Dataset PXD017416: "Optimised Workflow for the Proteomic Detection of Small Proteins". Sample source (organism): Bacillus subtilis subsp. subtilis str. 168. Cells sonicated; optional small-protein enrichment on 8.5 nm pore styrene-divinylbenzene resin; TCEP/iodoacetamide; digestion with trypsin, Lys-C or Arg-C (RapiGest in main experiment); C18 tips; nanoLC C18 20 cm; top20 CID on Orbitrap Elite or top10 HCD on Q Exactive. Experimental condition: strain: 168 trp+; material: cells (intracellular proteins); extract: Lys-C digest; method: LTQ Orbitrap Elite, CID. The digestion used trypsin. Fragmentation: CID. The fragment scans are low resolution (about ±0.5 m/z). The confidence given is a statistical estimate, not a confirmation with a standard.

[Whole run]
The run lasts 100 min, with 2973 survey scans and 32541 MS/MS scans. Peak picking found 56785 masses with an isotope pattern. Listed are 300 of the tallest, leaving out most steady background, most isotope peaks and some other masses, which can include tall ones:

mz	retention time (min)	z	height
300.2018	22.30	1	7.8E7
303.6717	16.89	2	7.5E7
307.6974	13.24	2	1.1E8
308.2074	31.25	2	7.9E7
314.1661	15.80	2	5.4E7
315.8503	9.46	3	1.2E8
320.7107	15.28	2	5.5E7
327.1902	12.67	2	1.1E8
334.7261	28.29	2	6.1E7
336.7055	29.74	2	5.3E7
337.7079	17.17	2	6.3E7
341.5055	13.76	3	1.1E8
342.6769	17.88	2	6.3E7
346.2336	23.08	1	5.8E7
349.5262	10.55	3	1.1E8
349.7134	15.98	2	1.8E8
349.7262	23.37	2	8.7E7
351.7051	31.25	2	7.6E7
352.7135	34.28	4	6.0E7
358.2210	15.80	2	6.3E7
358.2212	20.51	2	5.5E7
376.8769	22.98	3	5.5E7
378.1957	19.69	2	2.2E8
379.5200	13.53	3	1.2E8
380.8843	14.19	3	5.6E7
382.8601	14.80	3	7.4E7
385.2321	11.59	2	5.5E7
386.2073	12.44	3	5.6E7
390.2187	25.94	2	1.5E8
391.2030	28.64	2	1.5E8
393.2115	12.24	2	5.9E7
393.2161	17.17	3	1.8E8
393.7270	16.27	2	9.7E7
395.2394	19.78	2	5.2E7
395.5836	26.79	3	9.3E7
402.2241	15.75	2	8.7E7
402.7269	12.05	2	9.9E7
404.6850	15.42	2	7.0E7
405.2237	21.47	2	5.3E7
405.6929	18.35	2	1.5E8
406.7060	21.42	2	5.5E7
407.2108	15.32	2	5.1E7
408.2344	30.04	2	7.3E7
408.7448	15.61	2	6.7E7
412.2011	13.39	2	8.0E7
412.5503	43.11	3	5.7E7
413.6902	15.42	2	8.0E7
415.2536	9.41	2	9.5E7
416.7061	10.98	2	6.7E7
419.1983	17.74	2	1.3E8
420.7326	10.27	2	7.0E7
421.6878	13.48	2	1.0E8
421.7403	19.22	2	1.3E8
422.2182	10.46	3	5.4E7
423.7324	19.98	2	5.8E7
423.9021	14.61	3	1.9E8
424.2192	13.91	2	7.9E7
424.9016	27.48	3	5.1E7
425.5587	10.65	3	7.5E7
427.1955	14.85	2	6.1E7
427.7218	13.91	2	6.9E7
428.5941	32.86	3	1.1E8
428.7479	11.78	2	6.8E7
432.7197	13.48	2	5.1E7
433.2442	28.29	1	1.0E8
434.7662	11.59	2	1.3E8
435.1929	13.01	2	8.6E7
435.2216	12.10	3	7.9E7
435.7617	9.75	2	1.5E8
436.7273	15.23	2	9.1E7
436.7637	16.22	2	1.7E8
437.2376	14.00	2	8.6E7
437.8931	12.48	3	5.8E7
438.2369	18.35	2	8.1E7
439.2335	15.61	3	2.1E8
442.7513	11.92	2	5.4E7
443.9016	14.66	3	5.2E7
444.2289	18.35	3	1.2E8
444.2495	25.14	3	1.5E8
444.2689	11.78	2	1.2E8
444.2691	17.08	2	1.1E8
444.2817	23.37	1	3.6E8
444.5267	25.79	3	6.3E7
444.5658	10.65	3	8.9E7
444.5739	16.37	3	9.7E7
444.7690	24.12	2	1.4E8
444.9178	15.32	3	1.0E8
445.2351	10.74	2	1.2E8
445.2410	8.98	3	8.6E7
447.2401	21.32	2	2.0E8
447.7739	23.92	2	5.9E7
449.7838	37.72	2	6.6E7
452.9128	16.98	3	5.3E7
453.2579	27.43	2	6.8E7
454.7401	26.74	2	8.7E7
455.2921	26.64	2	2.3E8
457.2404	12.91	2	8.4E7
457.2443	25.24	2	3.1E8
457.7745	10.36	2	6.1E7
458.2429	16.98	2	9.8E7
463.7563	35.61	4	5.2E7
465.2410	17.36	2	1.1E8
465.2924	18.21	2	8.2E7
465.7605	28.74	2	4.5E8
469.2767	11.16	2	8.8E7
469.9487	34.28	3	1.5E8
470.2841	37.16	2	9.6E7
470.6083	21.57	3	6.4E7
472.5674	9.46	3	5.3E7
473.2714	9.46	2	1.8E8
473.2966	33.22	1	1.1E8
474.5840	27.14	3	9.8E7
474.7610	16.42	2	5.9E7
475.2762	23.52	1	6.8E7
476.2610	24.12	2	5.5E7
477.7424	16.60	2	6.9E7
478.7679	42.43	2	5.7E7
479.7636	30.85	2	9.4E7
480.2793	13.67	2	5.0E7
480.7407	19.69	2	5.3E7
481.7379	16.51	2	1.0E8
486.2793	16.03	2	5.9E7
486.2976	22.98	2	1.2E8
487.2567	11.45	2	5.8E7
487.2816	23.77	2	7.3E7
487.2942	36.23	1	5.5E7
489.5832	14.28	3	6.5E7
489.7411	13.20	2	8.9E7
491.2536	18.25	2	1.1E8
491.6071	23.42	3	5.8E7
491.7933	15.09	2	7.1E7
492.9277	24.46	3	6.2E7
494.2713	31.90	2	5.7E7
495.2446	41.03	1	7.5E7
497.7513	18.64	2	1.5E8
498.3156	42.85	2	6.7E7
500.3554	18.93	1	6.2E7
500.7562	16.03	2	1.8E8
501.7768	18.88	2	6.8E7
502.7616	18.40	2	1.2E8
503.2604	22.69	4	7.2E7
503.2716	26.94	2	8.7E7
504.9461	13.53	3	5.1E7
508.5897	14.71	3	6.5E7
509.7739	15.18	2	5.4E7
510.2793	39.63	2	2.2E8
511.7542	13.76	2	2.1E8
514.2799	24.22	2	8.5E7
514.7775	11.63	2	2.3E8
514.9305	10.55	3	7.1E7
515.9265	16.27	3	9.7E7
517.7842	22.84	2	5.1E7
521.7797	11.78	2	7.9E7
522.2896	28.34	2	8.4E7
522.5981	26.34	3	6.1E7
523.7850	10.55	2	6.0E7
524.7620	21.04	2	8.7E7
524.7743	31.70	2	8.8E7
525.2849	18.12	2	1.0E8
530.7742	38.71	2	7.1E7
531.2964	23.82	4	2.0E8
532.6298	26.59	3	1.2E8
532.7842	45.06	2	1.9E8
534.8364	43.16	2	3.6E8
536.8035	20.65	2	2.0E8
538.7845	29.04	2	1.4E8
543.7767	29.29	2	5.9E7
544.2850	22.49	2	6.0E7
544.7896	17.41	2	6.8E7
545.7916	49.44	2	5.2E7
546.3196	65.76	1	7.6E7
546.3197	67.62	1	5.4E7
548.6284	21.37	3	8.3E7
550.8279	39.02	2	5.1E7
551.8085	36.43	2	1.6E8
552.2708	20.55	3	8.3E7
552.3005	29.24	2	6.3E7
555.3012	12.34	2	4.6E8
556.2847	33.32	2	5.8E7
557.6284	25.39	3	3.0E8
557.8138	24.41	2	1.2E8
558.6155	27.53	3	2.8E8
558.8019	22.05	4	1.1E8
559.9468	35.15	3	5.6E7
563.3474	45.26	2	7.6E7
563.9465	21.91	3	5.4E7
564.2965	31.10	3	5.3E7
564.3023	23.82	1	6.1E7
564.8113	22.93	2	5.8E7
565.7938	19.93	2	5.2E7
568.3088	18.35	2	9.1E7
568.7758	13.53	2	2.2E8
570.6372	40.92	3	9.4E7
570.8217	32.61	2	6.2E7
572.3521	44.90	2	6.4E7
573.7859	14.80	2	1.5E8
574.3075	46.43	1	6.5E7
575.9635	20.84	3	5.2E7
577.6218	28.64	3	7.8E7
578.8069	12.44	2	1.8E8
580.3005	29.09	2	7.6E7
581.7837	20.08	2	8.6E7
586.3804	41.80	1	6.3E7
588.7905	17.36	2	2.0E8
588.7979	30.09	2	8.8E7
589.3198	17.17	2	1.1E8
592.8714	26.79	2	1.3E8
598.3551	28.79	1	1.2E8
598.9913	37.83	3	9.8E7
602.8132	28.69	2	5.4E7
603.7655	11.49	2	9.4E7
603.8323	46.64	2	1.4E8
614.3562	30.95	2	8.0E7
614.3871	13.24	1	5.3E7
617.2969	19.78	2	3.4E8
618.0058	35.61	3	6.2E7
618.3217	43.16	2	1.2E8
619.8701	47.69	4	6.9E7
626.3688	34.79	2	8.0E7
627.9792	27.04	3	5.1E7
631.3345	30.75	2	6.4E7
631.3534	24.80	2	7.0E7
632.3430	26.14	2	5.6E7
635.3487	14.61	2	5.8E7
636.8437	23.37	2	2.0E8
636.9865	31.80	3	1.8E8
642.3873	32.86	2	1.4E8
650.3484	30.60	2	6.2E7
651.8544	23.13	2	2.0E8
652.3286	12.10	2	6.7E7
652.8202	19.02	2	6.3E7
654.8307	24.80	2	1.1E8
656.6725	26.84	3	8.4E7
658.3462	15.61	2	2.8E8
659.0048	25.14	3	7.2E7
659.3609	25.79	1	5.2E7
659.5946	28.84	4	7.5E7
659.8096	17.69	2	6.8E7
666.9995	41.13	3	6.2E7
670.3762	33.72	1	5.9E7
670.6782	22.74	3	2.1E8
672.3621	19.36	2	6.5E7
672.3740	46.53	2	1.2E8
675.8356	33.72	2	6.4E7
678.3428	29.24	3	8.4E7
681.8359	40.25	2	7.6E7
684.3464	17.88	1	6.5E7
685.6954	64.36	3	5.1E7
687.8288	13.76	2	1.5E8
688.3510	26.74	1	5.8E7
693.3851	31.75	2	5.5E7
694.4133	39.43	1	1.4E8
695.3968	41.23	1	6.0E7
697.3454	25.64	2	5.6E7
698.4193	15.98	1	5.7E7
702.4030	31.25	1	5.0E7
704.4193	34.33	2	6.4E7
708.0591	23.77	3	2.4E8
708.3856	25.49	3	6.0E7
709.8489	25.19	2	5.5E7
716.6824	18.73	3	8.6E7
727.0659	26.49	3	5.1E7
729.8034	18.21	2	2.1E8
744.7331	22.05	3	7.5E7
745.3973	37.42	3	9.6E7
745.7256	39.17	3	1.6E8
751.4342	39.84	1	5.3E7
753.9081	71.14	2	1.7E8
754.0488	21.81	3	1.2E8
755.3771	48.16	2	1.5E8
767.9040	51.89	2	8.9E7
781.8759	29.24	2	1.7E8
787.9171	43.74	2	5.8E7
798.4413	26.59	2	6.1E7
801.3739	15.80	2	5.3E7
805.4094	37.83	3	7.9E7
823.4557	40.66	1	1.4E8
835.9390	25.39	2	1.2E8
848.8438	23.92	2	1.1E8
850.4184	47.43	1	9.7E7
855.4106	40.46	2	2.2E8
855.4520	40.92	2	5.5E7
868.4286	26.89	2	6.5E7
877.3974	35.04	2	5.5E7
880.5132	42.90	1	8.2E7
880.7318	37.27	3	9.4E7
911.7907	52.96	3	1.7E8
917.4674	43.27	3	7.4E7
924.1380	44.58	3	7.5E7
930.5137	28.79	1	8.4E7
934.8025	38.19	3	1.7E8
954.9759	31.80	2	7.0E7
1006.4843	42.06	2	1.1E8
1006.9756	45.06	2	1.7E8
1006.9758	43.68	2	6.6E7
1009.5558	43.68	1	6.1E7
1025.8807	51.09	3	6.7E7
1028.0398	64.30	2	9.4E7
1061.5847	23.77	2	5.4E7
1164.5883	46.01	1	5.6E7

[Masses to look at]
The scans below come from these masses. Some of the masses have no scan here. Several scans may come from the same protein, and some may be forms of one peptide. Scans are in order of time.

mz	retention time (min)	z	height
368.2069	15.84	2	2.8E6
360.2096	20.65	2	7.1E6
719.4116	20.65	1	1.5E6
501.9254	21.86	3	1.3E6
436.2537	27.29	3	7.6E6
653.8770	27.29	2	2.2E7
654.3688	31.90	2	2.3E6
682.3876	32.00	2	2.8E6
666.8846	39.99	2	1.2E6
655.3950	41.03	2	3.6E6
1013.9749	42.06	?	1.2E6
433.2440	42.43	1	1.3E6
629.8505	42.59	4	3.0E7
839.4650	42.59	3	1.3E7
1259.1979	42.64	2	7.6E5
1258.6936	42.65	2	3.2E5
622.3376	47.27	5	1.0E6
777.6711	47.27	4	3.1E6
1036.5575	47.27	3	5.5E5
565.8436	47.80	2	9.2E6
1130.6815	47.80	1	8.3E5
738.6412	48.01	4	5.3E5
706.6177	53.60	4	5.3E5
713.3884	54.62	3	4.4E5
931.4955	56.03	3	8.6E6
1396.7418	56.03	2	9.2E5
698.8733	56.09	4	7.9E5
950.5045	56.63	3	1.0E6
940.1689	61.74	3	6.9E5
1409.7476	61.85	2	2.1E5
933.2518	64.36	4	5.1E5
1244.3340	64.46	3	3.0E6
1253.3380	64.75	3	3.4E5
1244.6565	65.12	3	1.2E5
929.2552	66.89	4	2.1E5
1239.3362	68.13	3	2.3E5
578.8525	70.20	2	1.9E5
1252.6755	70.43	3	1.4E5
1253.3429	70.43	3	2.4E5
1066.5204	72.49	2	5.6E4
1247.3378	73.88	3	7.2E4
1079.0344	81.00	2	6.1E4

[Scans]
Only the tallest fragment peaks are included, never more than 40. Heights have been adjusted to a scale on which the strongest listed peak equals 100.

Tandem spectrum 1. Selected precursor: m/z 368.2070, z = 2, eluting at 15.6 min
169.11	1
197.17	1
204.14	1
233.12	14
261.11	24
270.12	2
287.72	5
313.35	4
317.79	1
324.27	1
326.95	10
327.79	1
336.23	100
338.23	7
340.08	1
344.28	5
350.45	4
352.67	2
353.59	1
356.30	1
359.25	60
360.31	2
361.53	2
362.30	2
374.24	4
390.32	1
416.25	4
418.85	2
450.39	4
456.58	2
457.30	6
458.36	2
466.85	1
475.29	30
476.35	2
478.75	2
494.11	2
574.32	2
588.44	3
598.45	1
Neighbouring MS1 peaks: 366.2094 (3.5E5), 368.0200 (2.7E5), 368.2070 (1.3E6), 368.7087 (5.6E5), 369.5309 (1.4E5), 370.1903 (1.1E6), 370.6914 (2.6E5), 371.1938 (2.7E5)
Possible peptides:
1) M(+15.99)LTIGGK	very high
Peak identities: 233.12 a2, 261.11 y3 or b2, 344.28 b3-H2O, 359.25 parent-H2O++, 374.24 y4, 475.29 y5, 476.35 y5 isotope, 588.44 y6

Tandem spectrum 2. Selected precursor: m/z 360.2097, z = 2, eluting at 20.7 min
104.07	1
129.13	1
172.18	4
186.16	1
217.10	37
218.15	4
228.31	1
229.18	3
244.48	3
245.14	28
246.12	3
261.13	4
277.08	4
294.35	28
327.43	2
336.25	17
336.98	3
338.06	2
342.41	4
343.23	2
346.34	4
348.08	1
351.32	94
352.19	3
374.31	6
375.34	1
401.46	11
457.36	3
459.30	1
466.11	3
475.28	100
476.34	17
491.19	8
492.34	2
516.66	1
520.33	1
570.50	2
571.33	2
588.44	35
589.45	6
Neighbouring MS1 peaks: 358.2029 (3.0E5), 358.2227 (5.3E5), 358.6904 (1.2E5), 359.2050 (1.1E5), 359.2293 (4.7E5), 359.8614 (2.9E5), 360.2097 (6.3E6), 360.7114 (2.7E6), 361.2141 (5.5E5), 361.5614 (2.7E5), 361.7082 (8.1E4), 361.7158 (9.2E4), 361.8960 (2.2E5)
Relative to scan 1, the neutral mass is about 15.99 Da lighter. The peaks in common include that scan's y4, y5 and y6.
Possible peptides:
1) MLTIGGK	very high
Peak identities: 217.10 a2, 245.14 b2, 261.13 y3, 346.34 b3, 351.32 parent-H2O++, 374.31 y4, 375.34 y4 isotope, 457.36 y5-H2O, 459.30 b4, 475.28 y5, 476.34 y5 isotope, 570.50 y6-H2O, 571.33 y6-NH3, 588.44 y6, 589.45 y6 isotope

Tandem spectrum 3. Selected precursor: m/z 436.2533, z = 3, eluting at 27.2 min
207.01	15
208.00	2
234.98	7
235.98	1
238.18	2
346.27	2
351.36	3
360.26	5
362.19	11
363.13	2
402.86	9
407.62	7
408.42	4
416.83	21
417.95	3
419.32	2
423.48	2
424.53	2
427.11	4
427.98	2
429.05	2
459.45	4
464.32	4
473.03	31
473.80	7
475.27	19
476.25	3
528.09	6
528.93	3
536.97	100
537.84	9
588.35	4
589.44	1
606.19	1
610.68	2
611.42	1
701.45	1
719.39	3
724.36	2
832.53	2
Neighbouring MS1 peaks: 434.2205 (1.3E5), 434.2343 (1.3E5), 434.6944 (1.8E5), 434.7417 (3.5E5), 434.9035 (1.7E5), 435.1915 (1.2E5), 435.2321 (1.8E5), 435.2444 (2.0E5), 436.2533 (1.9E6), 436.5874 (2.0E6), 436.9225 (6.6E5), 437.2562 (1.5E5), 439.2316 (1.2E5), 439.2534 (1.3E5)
Possible peptides:
1) SFQSRLLLGTGK	very high
Peak identities: 207.01 a2, 234.98 b2, 360.26 b6++, 362.19 y4, 416.83 b7++, 473.03 y9++, 475.27 y5, 476.25 y5 isotope, 536.97 y10++, 588.35 y6, 589.44 y6 isotope, 719.39 b6, 832.53 b7

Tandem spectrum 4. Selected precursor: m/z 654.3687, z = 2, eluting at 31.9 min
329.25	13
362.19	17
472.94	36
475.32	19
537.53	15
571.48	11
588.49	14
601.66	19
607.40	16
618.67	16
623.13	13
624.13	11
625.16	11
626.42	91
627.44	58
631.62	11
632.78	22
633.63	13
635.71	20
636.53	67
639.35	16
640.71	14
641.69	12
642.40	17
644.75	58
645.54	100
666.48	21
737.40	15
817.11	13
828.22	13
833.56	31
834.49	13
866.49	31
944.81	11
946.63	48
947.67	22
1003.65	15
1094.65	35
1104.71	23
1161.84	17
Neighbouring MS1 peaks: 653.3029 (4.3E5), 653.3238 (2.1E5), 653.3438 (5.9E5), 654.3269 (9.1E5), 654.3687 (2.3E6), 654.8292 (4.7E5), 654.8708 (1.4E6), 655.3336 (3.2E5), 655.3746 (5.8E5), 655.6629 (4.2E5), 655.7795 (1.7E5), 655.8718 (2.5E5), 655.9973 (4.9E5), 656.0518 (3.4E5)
Relative to scan 3, this peptide measures about 0.98 Da heavier. Shared peaks include that scan's y4, y5, y6 and y9++.
Possible peptides:
1) SFQ(+0.98)SRLLLGTGK	very high
Peak identities: 362.19 y4, 472.94 y9++, 475.32 y5, 537.53 y10++, 571.48 y6-NH3, 588.49 y6, 607.40 b5, 645.54 parent-H2O++, 833.56 b7, 834.49 b7 isotope, 944.81 y9, 946.63 b8, 947.67 b8 isotope, 1003.65 b9, 1104.71 b10, 1161.84 b11

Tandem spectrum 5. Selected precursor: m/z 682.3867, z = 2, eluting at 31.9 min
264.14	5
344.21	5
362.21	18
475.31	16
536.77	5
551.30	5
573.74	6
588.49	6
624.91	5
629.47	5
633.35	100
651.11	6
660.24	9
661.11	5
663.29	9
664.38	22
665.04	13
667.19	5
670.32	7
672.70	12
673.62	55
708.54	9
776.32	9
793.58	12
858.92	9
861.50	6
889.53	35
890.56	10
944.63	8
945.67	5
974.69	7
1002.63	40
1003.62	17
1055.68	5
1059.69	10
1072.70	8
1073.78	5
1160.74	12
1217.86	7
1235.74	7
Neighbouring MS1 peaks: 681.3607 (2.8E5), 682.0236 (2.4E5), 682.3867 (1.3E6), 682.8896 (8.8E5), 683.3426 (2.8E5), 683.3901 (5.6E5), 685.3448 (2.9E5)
Against scan 3, the neutral mass is about 57.02 Da heavier. The peaks in common include that scan's y4, y5, y6 and y10++. Shifted by that mass: scan 3's b6 to 776.32, b7 to 889.53.
Possible peptides:
1) (+57.02)-SFQSRLLLGTGK	moderate
Peak identities: 264.14 a2, 344.21 y4-H2O, 362.21 y4, 475.31 y5, 536.77 y10++, 588.49 y6, 663.29 b5, 673.62 parent-H2O++, 776.32 b6, 861.50 a7, 889.53 b7, 890.56 b7 isotope, 944.63 y9, 945.67 y9 isotope, 974.69 a8, 1002.63 b8, 1003.62 b8 isotope, 1055.68 y10-NH3, 1059.69 b9, 1072.70 y10, 1073.78 y10 isotope, 1160.74 b10, 1217.86 b11

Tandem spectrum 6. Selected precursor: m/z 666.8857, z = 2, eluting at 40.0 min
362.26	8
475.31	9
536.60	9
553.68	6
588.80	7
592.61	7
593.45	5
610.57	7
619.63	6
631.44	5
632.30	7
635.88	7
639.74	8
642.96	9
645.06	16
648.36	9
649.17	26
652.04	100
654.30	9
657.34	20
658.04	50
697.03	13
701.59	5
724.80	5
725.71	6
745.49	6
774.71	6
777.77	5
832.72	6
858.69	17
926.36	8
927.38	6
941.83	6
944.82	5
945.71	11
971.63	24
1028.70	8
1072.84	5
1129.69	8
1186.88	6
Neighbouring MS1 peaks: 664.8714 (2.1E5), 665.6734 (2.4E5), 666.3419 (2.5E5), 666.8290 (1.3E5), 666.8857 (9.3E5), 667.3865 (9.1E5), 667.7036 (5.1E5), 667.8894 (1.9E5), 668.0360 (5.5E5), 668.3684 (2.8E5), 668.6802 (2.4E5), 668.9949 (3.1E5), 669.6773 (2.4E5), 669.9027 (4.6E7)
Against scan 3, this peptide measures about 26.02 Da heavier. Recurring here: scan 3's y4 and y5. Moved by the same mass: scan 3's b6 to 745.49, b7 to 858.69.
Possible peptides:
1) (+26.02)-SFQSRLLLGTGK	high
Peak identities: 362.26 y4, 475.31 y5, 610.57 y11++, 632.30 b5, 658.04 parent-H2O++, 701.59 y7, 745.49 b6, 858.69 b7, 971.63 b8, 1028.70 b9, 1072.84 y10, 1129.69 b10

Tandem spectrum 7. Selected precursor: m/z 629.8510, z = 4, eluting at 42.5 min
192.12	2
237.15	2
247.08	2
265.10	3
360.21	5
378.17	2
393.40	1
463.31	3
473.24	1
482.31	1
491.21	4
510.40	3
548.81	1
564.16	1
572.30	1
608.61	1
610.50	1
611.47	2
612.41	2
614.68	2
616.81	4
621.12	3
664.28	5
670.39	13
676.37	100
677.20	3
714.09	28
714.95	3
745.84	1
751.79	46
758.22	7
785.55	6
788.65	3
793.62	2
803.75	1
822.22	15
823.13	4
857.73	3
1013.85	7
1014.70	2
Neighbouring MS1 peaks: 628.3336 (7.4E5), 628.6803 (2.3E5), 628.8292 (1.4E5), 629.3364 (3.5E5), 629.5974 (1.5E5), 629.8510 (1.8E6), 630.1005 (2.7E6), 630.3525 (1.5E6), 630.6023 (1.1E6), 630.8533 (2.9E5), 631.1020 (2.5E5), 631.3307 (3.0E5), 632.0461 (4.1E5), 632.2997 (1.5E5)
Possible peptides:
1) YTLLPNTAGASTAEEAVRIARLAK	high
Peak identities: 237.15 a2, 265.10 b2, 360.21 b3-H2O, 378.17 b3, 463.31 a4, 491.21 b4, 670.39 y20-H2O+++ or y20-NH3+++, 676.37 y20+++, 714.09 y21+++ or y13++, 751.79 y22+++ or b15-H2O++, 758.22 y14++, 793.62 y15++, 822.22 y16++, 857.73 y17++, 1013.85 y20++

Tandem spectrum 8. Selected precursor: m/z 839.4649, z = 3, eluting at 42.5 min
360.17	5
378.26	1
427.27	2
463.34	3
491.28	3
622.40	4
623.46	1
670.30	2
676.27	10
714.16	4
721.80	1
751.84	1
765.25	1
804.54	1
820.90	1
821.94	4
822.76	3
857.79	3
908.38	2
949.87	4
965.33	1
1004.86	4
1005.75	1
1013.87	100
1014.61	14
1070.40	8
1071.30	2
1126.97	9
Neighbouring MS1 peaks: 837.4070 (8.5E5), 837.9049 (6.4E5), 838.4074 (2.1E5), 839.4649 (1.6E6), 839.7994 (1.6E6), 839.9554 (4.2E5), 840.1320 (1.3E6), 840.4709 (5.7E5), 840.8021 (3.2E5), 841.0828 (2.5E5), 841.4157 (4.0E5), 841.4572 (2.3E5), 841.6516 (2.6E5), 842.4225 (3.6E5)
The same neutral mass as scan 7, at another charge and at about the same time. Shared peaks include that scan's b3, b4, y16++, y17++, y20++ and y20+++.
Possible peptides:
1) YTLLPNTAGASTAEEAVRIARLAK	high
Peak identities: 360.17 b3-H2O, 378.26 b3, 463.34 a4, 491.28 b4, 622.40 b13-H2O++, 676.27 y20+++, 821.94 y16++, 857.79 y17++, 1013.87 y20++, 1070.40 y21++, 1126.97 y22++ or y10

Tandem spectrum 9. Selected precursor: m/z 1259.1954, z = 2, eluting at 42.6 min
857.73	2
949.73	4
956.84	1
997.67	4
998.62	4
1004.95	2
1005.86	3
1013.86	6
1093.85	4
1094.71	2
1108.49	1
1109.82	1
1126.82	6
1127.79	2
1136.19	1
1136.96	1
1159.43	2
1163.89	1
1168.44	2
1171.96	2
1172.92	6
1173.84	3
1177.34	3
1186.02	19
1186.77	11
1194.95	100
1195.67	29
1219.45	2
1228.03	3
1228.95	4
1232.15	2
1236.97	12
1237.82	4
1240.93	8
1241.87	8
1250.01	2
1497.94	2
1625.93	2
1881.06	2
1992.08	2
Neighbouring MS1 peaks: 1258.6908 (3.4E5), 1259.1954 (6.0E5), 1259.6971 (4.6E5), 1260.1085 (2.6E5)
Possible peptides:
1) YTLLPNTAGASTAEEAVRIARLAK picked at isotope +1	high
Peak identities: 997.67 y9, 1013.86 y20++, 1093.85 b21++, 1177.34 y23++, 1186.02 b23++, 1497.94 y14-NH3

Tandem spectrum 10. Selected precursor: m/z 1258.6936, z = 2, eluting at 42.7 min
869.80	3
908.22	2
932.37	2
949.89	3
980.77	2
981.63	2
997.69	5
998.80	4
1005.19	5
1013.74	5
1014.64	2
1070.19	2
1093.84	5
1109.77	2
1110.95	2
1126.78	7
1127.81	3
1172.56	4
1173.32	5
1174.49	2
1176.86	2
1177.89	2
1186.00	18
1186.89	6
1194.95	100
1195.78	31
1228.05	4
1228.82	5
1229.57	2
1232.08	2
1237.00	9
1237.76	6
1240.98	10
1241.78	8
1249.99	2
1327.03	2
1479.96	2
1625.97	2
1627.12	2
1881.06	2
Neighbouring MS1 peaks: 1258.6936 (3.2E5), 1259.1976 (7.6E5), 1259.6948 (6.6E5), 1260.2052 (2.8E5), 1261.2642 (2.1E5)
Possible peptides:
1) YTLLPNTAGASTAEEAVRIARLAK	high
Peak identities: 908.22 y18++, 997.69 y9, 998.80 y9 isotope, 1013.74 y20++, 1070.19 y21++, 1126.78 y10, 1127.81 y10 isotope, 1172.56 b12-H2O, 1186.00 b23++

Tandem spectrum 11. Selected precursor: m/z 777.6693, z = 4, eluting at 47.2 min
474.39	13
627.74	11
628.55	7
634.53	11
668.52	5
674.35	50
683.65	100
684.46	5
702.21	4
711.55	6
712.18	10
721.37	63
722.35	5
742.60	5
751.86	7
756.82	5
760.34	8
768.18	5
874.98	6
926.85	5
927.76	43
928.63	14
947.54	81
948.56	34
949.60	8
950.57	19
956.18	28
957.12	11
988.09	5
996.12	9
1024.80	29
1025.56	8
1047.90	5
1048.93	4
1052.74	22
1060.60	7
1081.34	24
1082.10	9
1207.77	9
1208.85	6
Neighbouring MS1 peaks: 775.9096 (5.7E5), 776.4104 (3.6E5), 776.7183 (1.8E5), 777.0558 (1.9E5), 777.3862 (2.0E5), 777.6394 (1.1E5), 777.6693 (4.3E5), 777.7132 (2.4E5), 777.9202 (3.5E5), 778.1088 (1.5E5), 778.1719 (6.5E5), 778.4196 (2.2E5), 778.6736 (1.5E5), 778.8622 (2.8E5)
Possible peptides:
1) GRVSQVLGPVVDVRFEDGHLPEIYNAIK	high
Peak identities: 474.39 y8++, 634.53 y16+++, 683.65 b19+++, 721.37 y6, 722.35 y6 isotope, 927.76 b17++, 947.54 y8, 948.56 y8 isotope, 956.18 b18++, 1024.80 b19++, 1060.60 y9, 1081.34 b20++, 1207.77 b12, 1208.85 b12 isotope

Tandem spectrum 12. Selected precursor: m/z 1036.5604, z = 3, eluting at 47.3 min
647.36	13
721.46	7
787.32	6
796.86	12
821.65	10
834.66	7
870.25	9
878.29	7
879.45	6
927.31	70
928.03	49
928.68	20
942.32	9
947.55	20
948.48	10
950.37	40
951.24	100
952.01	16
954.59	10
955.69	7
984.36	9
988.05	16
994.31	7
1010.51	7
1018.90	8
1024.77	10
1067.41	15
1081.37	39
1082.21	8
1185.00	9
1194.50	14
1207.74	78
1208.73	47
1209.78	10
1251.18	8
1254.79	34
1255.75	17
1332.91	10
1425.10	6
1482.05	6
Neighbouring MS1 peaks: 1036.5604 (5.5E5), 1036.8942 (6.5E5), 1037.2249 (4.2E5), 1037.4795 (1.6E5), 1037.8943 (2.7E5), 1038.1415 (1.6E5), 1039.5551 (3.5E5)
The same neutral mass as scan 11, in a different charge state and at about the same time. Shared peaks include scan 11's b12, b17++, b19++, b20++, y6 and y8.
Possible peptides:
1) GRVSQVLGPVVDVRFEDGHLPEIYNAIK	high
Peak identities: 721.46 y6, 870.25 b16++, 927.31 b17++, 942.32 y16-H2O++, 947.55 y8, 948.48 y8 isotope, 950.37 b26+++, 951.24 y16++, 988.05 b27+++, 1024.77 b19++, 1081.37 b20++, 1185.00 y21++, 1194.50 b22++, 1207.74 b12, 1208.73 b12 isotope, 1254.79 y11, 1255.75 y11 isotope, 1425.10 b26++

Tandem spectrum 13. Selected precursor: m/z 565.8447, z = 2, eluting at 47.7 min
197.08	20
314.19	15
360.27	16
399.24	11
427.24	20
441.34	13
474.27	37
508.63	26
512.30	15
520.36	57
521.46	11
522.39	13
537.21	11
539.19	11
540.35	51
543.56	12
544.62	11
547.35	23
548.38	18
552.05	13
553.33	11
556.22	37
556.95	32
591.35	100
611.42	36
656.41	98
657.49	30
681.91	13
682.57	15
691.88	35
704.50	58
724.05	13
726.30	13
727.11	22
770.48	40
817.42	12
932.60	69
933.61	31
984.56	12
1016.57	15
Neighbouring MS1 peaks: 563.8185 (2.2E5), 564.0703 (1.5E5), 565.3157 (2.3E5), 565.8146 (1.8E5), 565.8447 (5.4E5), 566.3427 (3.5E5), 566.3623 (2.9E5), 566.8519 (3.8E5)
Possible peptides:
1) VVDLLAPYIK	very high
Peak identities: 314.19 b3, 399.24 a4, 427.24 b4, 520.36 y4, 521.46 y4 isotope, 522.39 b5-H2O, 540.35 b5, 556.95 parent-H2O++, 591.35 y5, 611.42 b6, 704.50 y6, 817.42 y7, 932.60 y8, 933.61 y8 isotope, 984.56 b9

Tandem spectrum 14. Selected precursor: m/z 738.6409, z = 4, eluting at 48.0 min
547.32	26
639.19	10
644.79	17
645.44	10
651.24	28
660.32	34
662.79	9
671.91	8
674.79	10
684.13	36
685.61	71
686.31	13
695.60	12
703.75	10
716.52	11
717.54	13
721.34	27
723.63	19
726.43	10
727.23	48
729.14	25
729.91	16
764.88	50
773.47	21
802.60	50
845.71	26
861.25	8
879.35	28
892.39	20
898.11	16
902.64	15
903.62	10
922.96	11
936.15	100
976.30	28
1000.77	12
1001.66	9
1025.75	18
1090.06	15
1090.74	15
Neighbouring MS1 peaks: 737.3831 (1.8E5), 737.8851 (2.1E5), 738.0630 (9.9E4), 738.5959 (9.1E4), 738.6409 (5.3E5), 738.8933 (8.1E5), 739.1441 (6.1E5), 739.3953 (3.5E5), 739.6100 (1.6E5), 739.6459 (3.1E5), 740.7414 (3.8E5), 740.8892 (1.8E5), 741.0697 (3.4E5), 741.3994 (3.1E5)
Possible peptides:
1) KDPIHRQAPSFDQLSTEVEILETGIK	very high
Peak identities: 547.32 y5, 660.32 y6, 684.13 b18+++, 716.52 y13++, 727.23 b19+++, 764.88 b20+++, 773.47 y7, 802.60 b21+++, 861.25 b15++, 936.15 b25+++, 976.30 b17++, 1025.75 b18++, 1090.06 b19++

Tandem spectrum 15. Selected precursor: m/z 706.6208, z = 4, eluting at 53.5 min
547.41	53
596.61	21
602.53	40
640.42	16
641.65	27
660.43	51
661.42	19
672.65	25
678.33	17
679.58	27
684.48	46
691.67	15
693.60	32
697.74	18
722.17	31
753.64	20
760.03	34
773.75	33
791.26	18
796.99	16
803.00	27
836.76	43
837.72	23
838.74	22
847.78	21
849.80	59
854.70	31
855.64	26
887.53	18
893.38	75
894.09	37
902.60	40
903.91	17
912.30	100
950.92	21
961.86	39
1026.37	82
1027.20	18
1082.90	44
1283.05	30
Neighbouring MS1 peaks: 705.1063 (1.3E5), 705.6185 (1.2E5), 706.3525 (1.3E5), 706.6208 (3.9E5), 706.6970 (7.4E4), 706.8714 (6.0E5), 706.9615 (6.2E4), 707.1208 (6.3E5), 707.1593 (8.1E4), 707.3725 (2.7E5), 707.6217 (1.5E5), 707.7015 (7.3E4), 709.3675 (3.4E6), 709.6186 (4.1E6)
Against scan 14, this peptide measures about 128.08 Da lighter. Recurring here: scan 14's y5, y6 and y7. Moved by the same mass, divided by the ion's charge: scan 14's b15++ to 796.99 (b14++ here), b17++ to 912.30 (b16++ here), b18++ to 961.86 (b17++ here), b18+++ to 641.65 (b17+++ here), b19++ to 1026.37 (b18++ here).
Possible peptides:
1) DPIHRQAPSFDQLSTEVEILETGIK	very high
Peak identities: 547.41 y5, 641.65 b17+++, 660.43 y6, 661.42 y6 isotope, 684.48 b18+++, 722.17 b19+++, 753.64 b13++, 760.03 b20+++, 773.75 y7, 796.99 b14++, 803.00 b21+++, 836.76 b22+++, 847.78 b15++, 893.38 b24+++, 902.60 y8, 903.91 y24+++ or b16-NH3++, 912.30 b16++, 961.86 b17++, 1026.37 b18++, 1082.90 b19++, 1283.05 b23++

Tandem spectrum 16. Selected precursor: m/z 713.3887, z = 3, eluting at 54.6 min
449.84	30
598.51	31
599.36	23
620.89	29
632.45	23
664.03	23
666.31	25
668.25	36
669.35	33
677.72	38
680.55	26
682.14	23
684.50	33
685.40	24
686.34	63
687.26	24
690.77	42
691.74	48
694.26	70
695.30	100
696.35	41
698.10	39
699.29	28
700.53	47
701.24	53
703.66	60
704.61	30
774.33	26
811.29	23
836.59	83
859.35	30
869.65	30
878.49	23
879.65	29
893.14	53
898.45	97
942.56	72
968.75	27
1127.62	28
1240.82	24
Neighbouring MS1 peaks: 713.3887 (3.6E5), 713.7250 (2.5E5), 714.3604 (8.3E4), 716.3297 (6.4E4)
Possible peptides:
1) (+26.02)-VEVIGC(+57.02)SRSLLPDPVETLK	very low
Peak identities: 449.84 y8++, 620.89 b11++, 666.31 b6-H2O, 684.50 y12++ or b6, 686.34 y6, 687.26 y6 isotope, 836.59 y15++, 893.14 y16++, 898.45 y8, 942.56 y17++, 1127.62 b10, 1240.82 b11

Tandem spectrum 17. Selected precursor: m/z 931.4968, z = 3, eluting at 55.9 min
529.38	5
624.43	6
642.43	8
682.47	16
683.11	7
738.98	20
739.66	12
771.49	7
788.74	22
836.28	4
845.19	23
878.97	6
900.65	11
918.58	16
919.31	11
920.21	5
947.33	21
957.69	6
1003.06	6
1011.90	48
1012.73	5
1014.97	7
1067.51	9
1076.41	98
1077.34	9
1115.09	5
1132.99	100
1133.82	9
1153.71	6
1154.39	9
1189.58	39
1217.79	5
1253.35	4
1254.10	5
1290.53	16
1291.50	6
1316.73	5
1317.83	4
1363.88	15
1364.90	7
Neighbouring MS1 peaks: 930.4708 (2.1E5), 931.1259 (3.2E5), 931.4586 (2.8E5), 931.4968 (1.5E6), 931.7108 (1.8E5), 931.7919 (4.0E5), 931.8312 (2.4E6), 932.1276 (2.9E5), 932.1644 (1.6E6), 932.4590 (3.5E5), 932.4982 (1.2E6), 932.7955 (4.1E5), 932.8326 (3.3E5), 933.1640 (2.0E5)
Possible peptides:
1) ASEQLLEEGFIVLPYTSDDVVLARK	very high
Peak identities: 529.38 b5, 624.43 b6-H2O, 642.43 b6, 682.47 y12++, 738.98 y13++, 771.49 b7, 788.74 y14++, 845.19 y15++, 878.97 y23+++, 900.65 b8, 918.58 y16++, 947.33 y17++, 957.69 b9, 1011.90 y18++, 1067.51 y19-H2O++ or y19-NH3++, 1076.41 y19++, 1132.99 y20++, 1153.71 b21++, 1189.58 y21++, 1217.79 b11, 1253.35 y22++, 1316.73 b12, 1363.88 y12, 1364.90 y12 isotope

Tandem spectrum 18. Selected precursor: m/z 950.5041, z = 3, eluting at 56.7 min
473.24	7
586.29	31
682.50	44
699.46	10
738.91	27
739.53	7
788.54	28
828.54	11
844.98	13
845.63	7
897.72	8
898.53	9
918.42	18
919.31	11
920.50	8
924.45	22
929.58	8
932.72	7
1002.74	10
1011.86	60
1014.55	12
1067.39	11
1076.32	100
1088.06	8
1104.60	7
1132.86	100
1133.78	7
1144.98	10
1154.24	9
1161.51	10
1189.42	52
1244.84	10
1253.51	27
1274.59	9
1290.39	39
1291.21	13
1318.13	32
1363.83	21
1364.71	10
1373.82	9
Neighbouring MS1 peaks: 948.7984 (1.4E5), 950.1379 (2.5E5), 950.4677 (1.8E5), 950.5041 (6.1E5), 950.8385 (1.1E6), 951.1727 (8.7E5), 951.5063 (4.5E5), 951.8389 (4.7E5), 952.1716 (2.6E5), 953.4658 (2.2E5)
Compared with scan 17, this peptide measures about 57.02 Da heavier. Recurring here: that scan's y13++, y14++, y15++, y16++, y18++, y19++, y21++ and y22++. Moved by the same mass: that scan's b6 to 699.46, b7 to 828.54, b9 to 1014.55, b11 to 1274.59, b12 to 1373.82.
Possible peptides:
1) (+57.02)-ASEQLLEEGFIVLPYTSDDVVLARK	low
2) ASE(+57.02)QLLEEGFIVLPYTSDDVVLARK	very low
These differ only in where the modification sits.
Peak identities under the best match: 473.24 b4, 586.29 b5 or y5, 682.50 y12++, 699.46 b6, 738.91 y13++, 788.54 y14++, 828.54 b7, 844.98 y15++, 897.72 y8-H2O, 898.53 y8-NH3, 918.42 y16++, 924.45 b16++, 929.58 a8, 1002.74 y9, 1011.86 y18++, 1014.55 b9, 1076.32 y19++, 1132.86 y20++ or b20++, 1161.51 b10, 1189.42 y21++, 1253.51 y22++, 1274.59 b11, 1318.13 y23++, 1363.83 y12, 1364.71 y12 isotope, 1373.82 b12

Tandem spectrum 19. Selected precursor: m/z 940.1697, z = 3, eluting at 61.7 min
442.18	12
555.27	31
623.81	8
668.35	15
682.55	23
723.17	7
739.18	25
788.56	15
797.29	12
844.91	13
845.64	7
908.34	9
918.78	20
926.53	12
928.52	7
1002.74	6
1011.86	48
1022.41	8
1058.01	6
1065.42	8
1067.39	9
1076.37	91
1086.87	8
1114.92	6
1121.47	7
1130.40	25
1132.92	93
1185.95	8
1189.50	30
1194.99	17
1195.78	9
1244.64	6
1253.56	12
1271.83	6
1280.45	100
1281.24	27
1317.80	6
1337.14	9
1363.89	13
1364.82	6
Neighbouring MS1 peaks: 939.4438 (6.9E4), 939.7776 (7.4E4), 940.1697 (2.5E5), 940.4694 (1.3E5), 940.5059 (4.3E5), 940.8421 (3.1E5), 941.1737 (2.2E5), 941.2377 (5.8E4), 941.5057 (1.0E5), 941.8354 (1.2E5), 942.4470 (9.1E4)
Relative to scan 17, this peptide measures about 26.02 Da heavier. Shared peaks include that scan's y14++, y15++, y16++, y18++, y19++, y20++, y21++ and y22++. Moved by the same mass: scan 17's b5 to 555.27, b6 to 668.35, b7 to 797.29, b8 to 926.53.
Possible peptides:
1) (+26.02)-ASEQLLEEGFIVLPYTSDDVVLARK	high
Peak identities: 442.18 b4, 555.27 b5, 668.35 b6, 682.55 y12++, 739.18 y13++, 788.56 y14++, 797.29 b7, 844.91 y15++, 918.78 y16++, 926.53 b8, 1011.86 y18++, 1067.39 b19++ or y19-H2O++, 1076.37 y19++, 1130.40 b10, 1132.92 y20++, 1189.50 y21++, 1253.56 y22++, 1317.80 y23++, 1337.14 b24++, 1363.89 y12, 1364.82 y12 isotope

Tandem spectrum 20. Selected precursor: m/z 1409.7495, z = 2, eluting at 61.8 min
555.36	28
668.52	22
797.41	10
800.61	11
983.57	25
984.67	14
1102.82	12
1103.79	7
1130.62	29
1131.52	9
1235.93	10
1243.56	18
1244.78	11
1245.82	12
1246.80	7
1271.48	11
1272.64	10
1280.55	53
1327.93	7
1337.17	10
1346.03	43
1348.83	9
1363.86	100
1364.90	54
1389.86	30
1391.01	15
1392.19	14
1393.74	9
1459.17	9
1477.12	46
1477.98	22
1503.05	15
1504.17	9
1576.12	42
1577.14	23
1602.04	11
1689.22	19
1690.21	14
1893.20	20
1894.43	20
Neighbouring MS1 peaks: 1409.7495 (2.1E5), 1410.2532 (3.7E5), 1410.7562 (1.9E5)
Same neutral mass as scan 19, in a different charge state and at about the same time. Recurring here: that scan's b5, b6, b7, b10, b24++ and y12.
Possible peptides:
1) (+26.02)-ASEQLLEEGFIVLPYTSDDVVLARK	high
Peak identities: 555.36 b5, 668.52 b6, 797.41 b7, 800.61 y7, 983.57 b9, 984.67 b9 isotope, 1102.82 a10, 1130.62 b10, 1131.52 b10 isotope, 1243.56 b11, 1327.93 b24-H2O++, 1337.17 b24++, 1363.86 y12, 1364.90 y12 isotope, 1477.12 y13, 1477.98 y13 isotope, 1576.12 y14, 1577.14 y14 isotope, 1689.22 y15, 1690.21 y15 isotope, 1893.20 y17

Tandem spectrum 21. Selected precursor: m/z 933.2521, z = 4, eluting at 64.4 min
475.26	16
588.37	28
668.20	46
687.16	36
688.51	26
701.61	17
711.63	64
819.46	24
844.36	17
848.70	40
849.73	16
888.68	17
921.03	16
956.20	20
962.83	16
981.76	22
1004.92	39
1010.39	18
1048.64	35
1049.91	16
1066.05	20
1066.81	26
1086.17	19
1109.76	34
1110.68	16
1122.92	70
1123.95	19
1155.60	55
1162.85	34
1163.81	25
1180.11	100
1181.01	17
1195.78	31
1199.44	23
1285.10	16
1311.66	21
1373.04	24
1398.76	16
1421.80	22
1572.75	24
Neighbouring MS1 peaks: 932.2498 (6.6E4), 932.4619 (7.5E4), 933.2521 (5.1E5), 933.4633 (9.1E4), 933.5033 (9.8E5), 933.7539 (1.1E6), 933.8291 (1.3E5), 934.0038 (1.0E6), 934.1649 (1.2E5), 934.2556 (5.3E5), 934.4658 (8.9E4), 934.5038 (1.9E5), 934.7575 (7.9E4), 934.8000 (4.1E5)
Possible peptides:
1) LEELGVHAIM(+15.99)PGASPIGSGQGILNPLNLSFIIEQAK	high
Peak identities: 475.26 y4, 588.37 y5, 668.20 b13++, 687.16 y12++, 701.61 y6, 711.63 b14++, 848.70 y7, 888.68 b18++, 962.83 b9, 1048.64 y9, 1066.05 b22++, 1109.76 b10, 1110.68 b10 isotope, 1122.92 b23++, 1155.60 y22++, 1162.85 y10, 1163.81 y10 isotope, 1285.10 b26++, 1311.66 y26++, 1373.04 y12, 1421.80 b14

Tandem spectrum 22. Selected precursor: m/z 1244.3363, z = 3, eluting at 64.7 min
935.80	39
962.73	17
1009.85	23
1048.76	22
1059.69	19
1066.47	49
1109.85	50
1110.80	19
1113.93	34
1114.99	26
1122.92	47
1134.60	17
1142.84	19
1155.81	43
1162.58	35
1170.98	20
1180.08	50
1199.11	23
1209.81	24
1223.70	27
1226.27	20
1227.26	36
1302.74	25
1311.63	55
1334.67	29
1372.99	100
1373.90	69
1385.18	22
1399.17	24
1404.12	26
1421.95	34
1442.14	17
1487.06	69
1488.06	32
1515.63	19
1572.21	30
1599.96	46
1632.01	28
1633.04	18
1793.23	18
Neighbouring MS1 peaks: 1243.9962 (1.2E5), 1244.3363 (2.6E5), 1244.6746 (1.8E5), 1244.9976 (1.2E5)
Compared with scan 21, this peptide measures about 1.01 Da heavier. Recurring here: scan 21's b9, b10, b14, y9, y10, y12, y22++ and y26++.
Possible peptides:
1) LEELGVHAIM(+15.99)PGASPIGSGQ(+0.98)GILNPLNLSFIIEQAK	moderate
Peak identities: 935.80 y8, 962.73 b9, 1048.76 y9, 1109.85 b10, 1110.80 b10 isotope, 1155.81 y22++, 1162.58 y10, 1180.08 b24++, 1311.63 y26++, 1334.67 b13, 1372.99 y12, 1373.90 y12 isotope, 1399.17 b28++, 1421.95 b14, 1442.14 y28++, 1487.06 y13, 1488.06 y13 isotope, 1599.96 y14, 1632.01 b16, 1633.04 b16 isotope, 1793.23 b35++

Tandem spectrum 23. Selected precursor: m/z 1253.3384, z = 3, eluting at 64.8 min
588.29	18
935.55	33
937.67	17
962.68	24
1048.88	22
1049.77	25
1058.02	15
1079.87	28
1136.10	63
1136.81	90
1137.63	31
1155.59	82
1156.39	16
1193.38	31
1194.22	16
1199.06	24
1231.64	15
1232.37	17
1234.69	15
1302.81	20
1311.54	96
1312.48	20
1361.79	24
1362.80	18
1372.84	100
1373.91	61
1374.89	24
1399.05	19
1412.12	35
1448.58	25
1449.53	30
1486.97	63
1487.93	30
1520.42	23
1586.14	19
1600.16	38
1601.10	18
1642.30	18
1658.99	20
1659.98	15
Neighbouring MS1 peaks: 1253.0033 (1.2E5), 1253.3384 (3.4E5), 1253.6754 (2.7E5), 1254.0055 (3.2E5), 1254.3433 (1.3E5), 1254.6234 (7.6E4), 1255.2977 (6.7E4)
Possible peptides: unknown

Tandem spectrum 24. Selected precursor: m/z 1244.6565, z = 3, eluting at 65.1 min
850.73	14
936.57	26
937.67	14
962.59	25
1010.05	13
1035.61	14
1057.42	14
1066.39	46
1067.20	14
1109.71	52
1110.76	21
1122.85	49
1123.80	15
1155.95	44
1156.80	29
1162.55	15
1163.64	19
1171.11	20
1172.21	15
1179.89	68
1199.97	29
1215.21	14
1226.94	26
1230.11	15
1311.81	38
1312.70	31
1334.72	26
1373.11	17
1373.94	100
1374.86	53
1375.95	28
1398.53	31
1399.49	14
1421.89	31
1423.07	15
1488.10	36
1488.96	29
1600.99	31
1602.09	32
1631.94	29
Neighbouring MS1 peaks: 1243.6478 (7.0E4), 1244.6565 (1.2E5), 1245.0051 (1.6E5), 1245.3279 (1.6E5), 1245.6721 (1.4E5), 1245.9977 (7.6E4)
Relative to scan 21, this peptide measures about 1.97 Da heavier. Shared peaks include that scan's b9, b10, b14, b22++ and y22++.
Possible peptides:
1) LEELGVHAIM(+15.99)PGASPIGSGQ(+0.98)GILNPLNLSFIIEQ(+0.98)AK	low
2) LEELGVHAIM(+15.99)PGASPIGSGQGILN(+0.98)PLNLSFIIEQ(+0.98)AK	very low
3) LEELGVHAIM(+15.99)PGASPIGSGQGILNPLNLSFIIEQ(+0.98)AK picked at isotope +1	very low
4) LEELGVHAIM(+15.99)PGASPIGSGQ(+0.98)GILNPLN(+0.98)LSFIIEQAK	very low
Peak identities under the best match: 936.57 y8, 937.67 y8 isotope, 962.59 b9, 1010.05 b21++, 1066.39 b22++, 1109.71 b10, 1110.76 b10 isotope, 1155.95 y22++, 1163.64 y10, 1199.97 y23++, 1334.72 b13, 1373.94 y12, 1374.86 y12 isotope, 1421.89 b14, 1423.07 b14 isotope, 1600.99 y14, 1602.09 y14 isotope, 1631.94 b16

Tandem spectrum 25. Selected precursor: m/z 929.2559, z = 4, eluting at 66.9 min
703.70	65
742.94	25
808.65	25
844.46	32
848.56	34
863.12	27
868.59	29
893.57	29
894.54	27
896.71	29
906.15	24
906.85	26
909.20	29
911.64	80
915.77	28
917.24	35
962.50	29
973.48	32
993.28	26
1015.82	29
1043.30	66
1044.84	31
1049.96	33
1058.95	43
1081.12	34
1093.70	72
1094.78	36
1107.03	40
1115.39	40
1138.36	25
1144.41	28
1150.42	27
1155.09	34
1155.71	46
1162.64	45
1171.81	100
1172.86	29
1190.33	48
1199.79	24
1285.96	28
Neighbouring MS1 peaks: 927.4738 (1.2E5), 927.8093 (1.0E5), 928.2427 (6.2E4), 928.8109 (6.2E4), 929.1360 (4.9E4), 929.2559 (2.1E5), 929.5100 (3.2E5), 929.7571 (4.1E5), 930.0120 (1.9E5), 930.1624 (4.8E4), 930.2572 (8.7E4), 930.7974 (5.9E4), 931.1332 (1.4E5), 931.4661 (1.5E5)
Compared with scan 21, this peptide measures about 15.98 Da lighter. Recurring here: scan 21's b9, y7 and y10. Moved by the same mass, divided by the ion's charge: that scan's b10 to 1093.70, b14++ to 703.70.
Possible peptides:
1) LEELGVHAIMPGASPIGSGQGILNPLNLSFIIEQAK	high
Peak identities: 703.70 b14++, 808.65 b16++, 848.56 y7, 909.20 b19++, 962.50 b9, 973.48 b20++, 1049.96 y20++, 1093.70 b10, 1094.78 b10 isotope, 1107.03 y21++, 1155.09 y22++, 1162.64 y10, 1171.81 b24++

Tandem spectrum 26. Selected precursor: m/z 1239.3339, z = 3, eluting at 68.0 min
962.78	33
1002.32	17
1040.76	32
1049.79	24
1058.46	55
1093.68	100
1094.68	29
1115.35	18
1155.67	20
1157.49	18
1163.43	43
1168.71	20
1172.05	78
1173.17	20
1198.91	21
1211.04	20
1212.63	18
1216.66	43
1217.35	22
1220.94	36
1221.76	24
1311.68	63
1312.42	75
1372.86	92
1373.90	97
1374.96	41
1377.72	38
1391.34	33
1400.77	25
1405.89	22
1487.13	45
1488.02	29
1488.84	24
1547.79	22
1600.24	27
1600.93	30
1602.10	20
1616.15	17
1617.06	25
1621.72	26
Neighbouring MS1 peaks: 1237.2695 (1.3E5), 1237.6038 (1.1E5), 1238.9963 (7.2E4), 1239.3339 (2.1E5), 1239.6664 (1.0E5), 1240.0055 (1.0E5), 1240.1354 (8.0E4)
Possible peptides:
1) LEELGVHAIMPGASPIGSGQ(+0.98)GILNPLNLSFIIEQAK picked at isotope +1	low
2) LEELGVHAIMPGASPIGSGQGILNPLN(+0.98)LSFIIEQAK picked at isotope +1	very low
Peak identities under the best match: 962.78 b9, 1002.32 b21++, 1049.79 b22-H2O++, 1093.68 b10, 1094.68 b10 isotope, 1115.35 b23++, 1155.67 y22++, 1220.94 b25++, 1311.68 y26++, 1372.86 y12, 1373.90 y12 isotope, 1377.72 y27++, 1405.89 b14, 1487.13 y13, 1488.02 y13 isotope, 1600.24 y14, 1616.15 b16 or y32++

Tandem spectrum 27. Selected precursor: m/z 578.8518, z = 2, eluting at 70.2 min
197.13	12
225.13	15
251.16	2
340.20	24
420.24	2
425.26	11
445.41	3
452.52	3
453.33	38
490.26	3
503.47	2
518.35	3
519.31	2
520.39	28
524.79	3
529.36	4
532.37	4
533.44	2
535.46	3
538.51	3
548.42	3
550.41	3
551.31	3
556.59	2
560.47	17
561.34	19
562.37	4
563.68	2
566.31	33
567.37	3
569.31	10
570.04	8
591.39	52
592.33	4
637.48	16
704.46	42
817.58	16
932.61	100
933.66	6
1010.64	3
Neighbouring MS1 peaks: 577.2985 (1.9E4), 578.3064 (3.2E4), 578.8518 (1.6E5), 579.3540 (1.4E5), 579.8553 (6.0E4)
Compared with scan 13, the neutral mass is about 26.01 Da heavier. Shared peaks include that scan's y4, y5, y6, y7 and y8. Shifted by that mass: scan 13's b3 to 340.20, b4 to 453.33, b5 to 566.31, b6 to 637.48, b9 to 1010.64.
Possible peptides:
1) (+26.02)-VVDLLAPYIK	moderate
Peak identities: 197.13 a2, 225.13 b2, 340.20 b3, 425.26 a4, 453.33 b4, 520.39 y4, 548.42 b5-H2O, 566.31 b5, 567.37 b5 isotope, 570.04 parent-H2O++, 591.39 y5, 592.33 y5 isotope, 637.48 b6, 704.46 y6, 817.58 y7, 932.61 y8, 933.66 y8 isotope, 1010.64 b9

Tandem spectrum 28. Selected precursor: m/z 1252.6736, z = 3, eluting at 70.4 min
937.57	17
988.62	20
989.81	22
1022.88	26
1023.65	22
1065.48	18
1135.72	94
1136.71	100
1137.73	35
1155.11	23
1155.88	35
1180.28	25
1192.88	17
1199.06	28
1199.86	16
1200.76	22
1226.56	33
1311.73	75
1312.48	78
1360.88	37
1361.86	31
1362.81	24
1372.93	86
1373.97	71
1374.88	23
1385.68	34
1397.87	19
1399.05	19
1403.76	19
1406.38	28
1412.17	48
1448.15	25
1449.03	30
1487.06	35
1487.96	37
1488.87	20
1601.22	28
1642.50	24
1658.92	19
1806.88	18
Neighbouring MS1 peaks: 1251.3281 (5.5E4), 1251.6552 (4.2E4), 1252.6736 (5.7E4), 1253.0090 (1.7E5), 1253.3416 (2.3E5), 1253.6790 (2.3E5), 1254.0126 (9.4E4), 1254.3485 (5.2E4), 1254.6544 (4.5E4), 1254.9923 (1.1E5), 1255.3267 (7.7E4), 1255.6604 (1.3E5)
Possible peptides:
1) (+26.02)-LEELGVHAIM(+15.99)PGASPIGSGQGILNPLNLSFIIEQAK	very low
Peak identities: 988.62 b9, 1022.88 b21++, 1135.72 b10 or b23++, 1155.11 y22++, 1192.88 b24++, 1199.06 y23++, 1360.88 b13, 1361.86 b13 isotope, 1372.93 y12, 1373.97 y12 isotope, 1487.06 y13, 1487.96 y13 isotope

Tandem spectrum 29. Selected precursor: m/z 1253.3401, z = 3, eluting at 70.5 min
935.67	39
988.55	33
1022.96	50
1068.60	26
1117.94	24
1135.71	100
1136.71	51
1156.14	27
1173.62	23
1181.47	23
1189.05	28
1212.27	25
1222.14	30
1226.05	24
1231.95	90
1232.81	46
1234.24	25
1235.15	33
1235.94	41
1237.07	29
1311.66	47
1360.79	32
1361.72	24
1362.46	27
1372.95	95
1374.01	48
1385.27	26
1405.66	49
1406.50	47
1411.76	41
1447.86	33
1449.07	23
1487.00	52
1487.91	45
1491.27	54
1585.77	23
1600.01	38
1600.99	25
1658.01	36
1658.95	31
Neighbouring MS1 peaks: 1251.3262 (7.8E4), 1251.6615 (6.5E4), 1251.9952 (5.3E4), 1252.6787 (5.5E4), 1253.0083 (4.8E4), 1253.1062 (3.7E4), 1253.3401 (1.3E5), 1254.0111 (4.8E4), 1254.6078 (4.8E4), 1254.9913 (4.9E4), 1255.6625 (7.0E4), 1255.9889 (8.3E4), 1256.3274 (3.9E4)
Possible peptides: not identified

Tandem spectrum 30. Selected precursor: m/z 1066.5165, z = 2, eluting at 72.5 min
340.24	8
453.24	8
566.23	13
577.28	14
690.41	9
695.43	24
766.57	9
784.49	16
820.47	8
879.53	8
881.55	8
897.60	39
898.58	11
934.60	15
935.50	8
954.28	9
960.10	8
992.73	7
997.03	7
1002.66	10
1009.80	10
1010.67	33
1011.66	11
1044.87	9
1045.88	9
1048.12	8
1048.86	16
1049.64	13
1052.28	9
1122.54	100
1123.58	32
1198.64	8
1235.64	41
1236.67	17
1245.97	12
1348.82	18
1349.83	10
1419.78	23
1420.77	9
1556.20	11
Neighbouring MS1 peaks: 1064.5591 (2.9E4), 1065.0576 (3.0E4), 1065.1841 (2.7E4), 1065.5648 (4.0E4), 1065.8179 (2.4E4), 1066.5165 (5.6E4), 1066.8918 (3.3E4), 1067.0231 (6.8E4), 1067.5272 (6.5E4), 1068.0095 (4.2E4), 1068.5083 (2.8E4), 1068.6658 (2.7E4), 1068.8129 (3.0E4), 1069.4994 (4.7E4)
Possible peptides:
1) ELQ(+0.98)DIIAILGMDELGEEDK	moderate
Peak identities: 577.28 y5, 690.41 y6, 695.43 b6-H2O, 766.57 b7-H2O, 784.49 b7, 879.53 b8-H2O, 897.60 b8, 898.58 b8 isotope, 934.60 y8, 935.50 y8 isotope, 992.73 b9-H2O, 1010.67 b9, 1011.66 b9 isotope, 1122.54 y10, 1123.58 y10 isotope, 1198.64 b11, 1235.64 y11, 1236.67 y11 isotope, 1348.82 y12, 1349.83 y12 isotope, 1419.78 y13, 1420.77 y13 isotope

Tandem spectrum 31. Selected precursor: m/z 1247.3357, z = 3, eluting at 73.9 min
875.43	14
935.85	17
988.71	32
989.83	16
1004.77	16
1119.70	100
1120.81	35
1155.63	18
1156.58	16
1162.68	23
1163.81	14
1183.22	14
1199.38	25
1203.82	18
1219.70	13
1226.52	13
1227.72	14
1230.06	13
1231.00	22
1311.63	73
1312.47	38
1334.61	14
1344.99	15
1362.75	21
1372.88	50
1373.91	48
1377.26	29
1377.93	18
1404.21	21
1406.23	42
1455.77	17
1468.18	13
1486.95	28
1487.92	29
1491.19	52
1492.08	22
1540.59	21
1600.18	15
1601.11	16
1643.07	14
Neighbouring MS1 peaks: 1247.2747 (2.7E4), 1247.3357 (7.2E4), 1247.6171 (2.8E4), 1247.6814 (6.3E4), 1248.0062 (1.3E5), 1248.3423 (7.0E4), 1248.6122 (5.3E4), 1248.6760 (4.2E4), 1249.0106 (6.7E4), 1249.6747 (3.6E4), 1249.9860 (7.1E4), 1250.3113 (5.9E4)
Possible peptides:
1) (+26.02)-LEELGVHAIMPGASPIGSGQGILNPLNLSFIIEQAK	very low
Peak identities: 875.43 b8, 988.71 b9, 989.83 b9 isotope, 1119.70 b10, 1120.81 b10 isotope, 1155.63 y22++, 1162.68 y10, 1163.81 y10 isotope, 1311.63 y26++, 1372.88 y12, 1373.91 y12 isotope, 1486.95 y13, 1487.92 y13 isotope

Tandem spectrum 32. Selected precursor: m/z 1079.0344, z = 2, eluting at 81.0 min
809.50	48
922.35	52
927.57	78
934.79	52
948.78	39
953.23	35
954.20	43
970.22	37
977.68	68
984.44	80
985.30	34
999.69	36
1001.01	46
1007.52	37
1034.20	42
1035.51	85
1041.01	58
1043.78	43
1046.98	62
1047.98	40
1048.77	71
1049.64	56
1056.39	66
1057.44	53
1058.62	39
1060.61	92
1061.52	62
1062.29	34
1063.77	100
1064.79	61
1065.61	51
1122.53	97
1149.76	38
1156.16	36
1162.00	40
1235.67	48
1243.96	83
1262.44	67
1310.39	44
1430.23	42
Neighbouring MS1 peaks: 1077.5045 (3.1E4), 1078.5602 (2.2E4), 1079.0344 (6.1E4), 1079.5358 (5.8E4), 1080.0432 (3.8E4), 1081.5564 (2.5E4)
Possible peptides:
1) (+26.02)-ELQDIIAILGMDELGEEDK	low
Peak identities: 809.50 b7, 1122.53 y10, 1235.67 y11

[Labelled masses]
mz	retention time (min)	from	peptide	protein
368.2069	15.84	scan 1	M(+15.99)LTIGGK	thiG
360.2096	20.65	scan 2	MLTIGGK	thiG
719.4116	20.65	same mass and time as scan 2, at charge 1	MLTIGGK	thiG
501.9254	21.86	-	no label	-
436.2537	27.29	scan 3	SFQSRLLLGTGK	thiG
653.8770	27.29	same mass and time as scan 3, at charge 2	SFQSRLLLGTGK	thiG
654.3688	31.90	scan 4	SFQ(+0.98)SRLLLGTGK	thiG
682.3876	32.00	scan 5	(+57.02)-SFQSRLLLGTGK (uncertain)	thiG, if the peptide is right
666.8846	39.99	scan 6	(+26.02)-SFQSRLLLGTGK	thiG
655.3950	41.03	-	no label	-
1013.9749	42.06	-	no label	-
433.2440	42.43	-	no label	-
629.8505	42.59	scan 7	YTLLPNTAGASTAEEAVRIARLAK	thiG
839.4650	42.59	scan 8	YTLLPNTAGASTAEEAVRIARLAK	thiG
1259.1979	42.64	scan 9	YTLLPNTAGASTAEEAVRIARLAK picked at isotope +1	thiG
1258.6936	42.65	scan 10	YTLLPNTAGASTAEEAVRIARLAK	thiG
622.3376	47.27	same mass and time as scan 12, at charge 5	GRVSQVLGPVVDVRFEDGHLPEIYNAIK	atpD
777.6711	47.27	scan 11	GRVSQVLGPVVDVRFEDGHLPEIYNAIK	atpD
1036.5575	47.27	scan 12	GRVSQVLGPVVDVRFEDGHLPEIYNAIK	atpD
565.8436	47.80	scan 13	VVDLLAPYIK	atpD
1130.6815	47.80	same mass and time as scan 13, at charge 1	VVDLLAPYIK	atpD
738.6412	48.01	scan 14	KDPIHRQAPSFDQLSTEVEILETGIK	atpD
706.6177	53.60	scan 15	DPIHRQAPSFDQLSTEVEILETGIK	atpD
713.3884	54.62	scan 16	(+26.02)-VEVIGC(+57.02)SRSLLPDPVETLK (only a guess)	thiG, if the peptide is right
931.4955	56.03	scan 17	ASEQLLEEGFIVLPYTSDDVVLARK	thiG
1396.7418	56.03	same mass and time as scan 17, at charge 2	ASEQLLEEGFIVLPYTSDDVVLARK	thiG
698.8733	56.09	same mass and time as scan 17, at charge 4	ASEQLLEEGFIVLPYTSDDVVLARK	thiG
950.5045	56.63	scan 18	(+57.02)-ASEQLLEEGFIVLPYTSDDVVLARK (uncertain)	thiG, if the peptide is right
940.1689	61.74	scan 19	(+26.02)-ASEQLLEEGFIVLPYTSDDVVLARK	thiG
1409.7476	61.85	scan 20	(+26.02)-ASEQLLEEGFIVLPYTSDDVVLARK	thiG
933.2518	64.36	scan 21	LEELGVHAIM(+15.99)PGASPIGSGQGILNPLNLSFIIEQAK	thiG
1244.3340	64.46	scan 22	LEELGVHAIM(+15.99)PGASPIGSGQ(+0.98)GILNPLNLSFIIEQAK (uncertain)	thiG, if the peptide is right
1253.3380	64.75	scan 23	no label	-
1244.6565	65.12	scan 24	LEELGVHAIM(+15.99)PGASPIGSGQ(+0.98)GILNPLNLSFIIEQ(+0.98)AK (uncertain)	thiG, if the peptide is right
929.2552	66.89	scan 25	LEELGVHAIMPGASPIGSGQGILNPLNLSFIIEQAK	thiG
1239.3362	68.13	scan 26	LEELGVHAIMPGASPIGSGQ(+0.98)GILNPLNLSFIIEQAK picked at isotope +1 (uncertain)	thiG, if the peptide is right
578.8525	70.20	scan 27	(+26.02)-VVDLLAPYIK (uncertain)	atpD, if the peptide is right
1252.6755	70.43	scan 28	(+26.02)-LEELGVHAIM(+15.99)PGASPIGSGQGILNPLNLSFIIEQAK (only a guess)	thiG, if the peptide is right
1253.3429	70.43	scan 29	no label	-
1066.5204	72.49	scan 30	ELQ(+0.98)DIIAILGMDELGEEDK (uncertain)	atpD, if the peptide is right
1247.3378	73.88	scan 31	(+26.02)-LEELGVHAIMPGASPIGSGQGILNPLNLSFIIEQAK (only a guess)	thiG, if the peptide is right
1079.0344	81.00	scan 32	(+26.02)-ELQDIIAILGMDELGEEDK (only a guess)	atpD, if the peptide is right

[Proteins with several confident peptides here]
- Scans 1, 2, 3, 4, 6, 7, 8, 9, 10, 17, 19, 20, 21 and 25: 5 peptides of Thiazole synthase (thiG, O31618). These scans cover residues 3-21, 66-89 and 118-178 of its 256 residues. Scans 5, 16, 18, 22, 24, 26, 28 and 31 may belong here too.
- Scans 11, 12, 13, 14 and 15: 4 peptides of ATP synthase subunit beta (atpD, P37809). These scans cover residues 4-31 and 115-150 of its 473 residues. Scans 27, 30 and 32 may belong here too.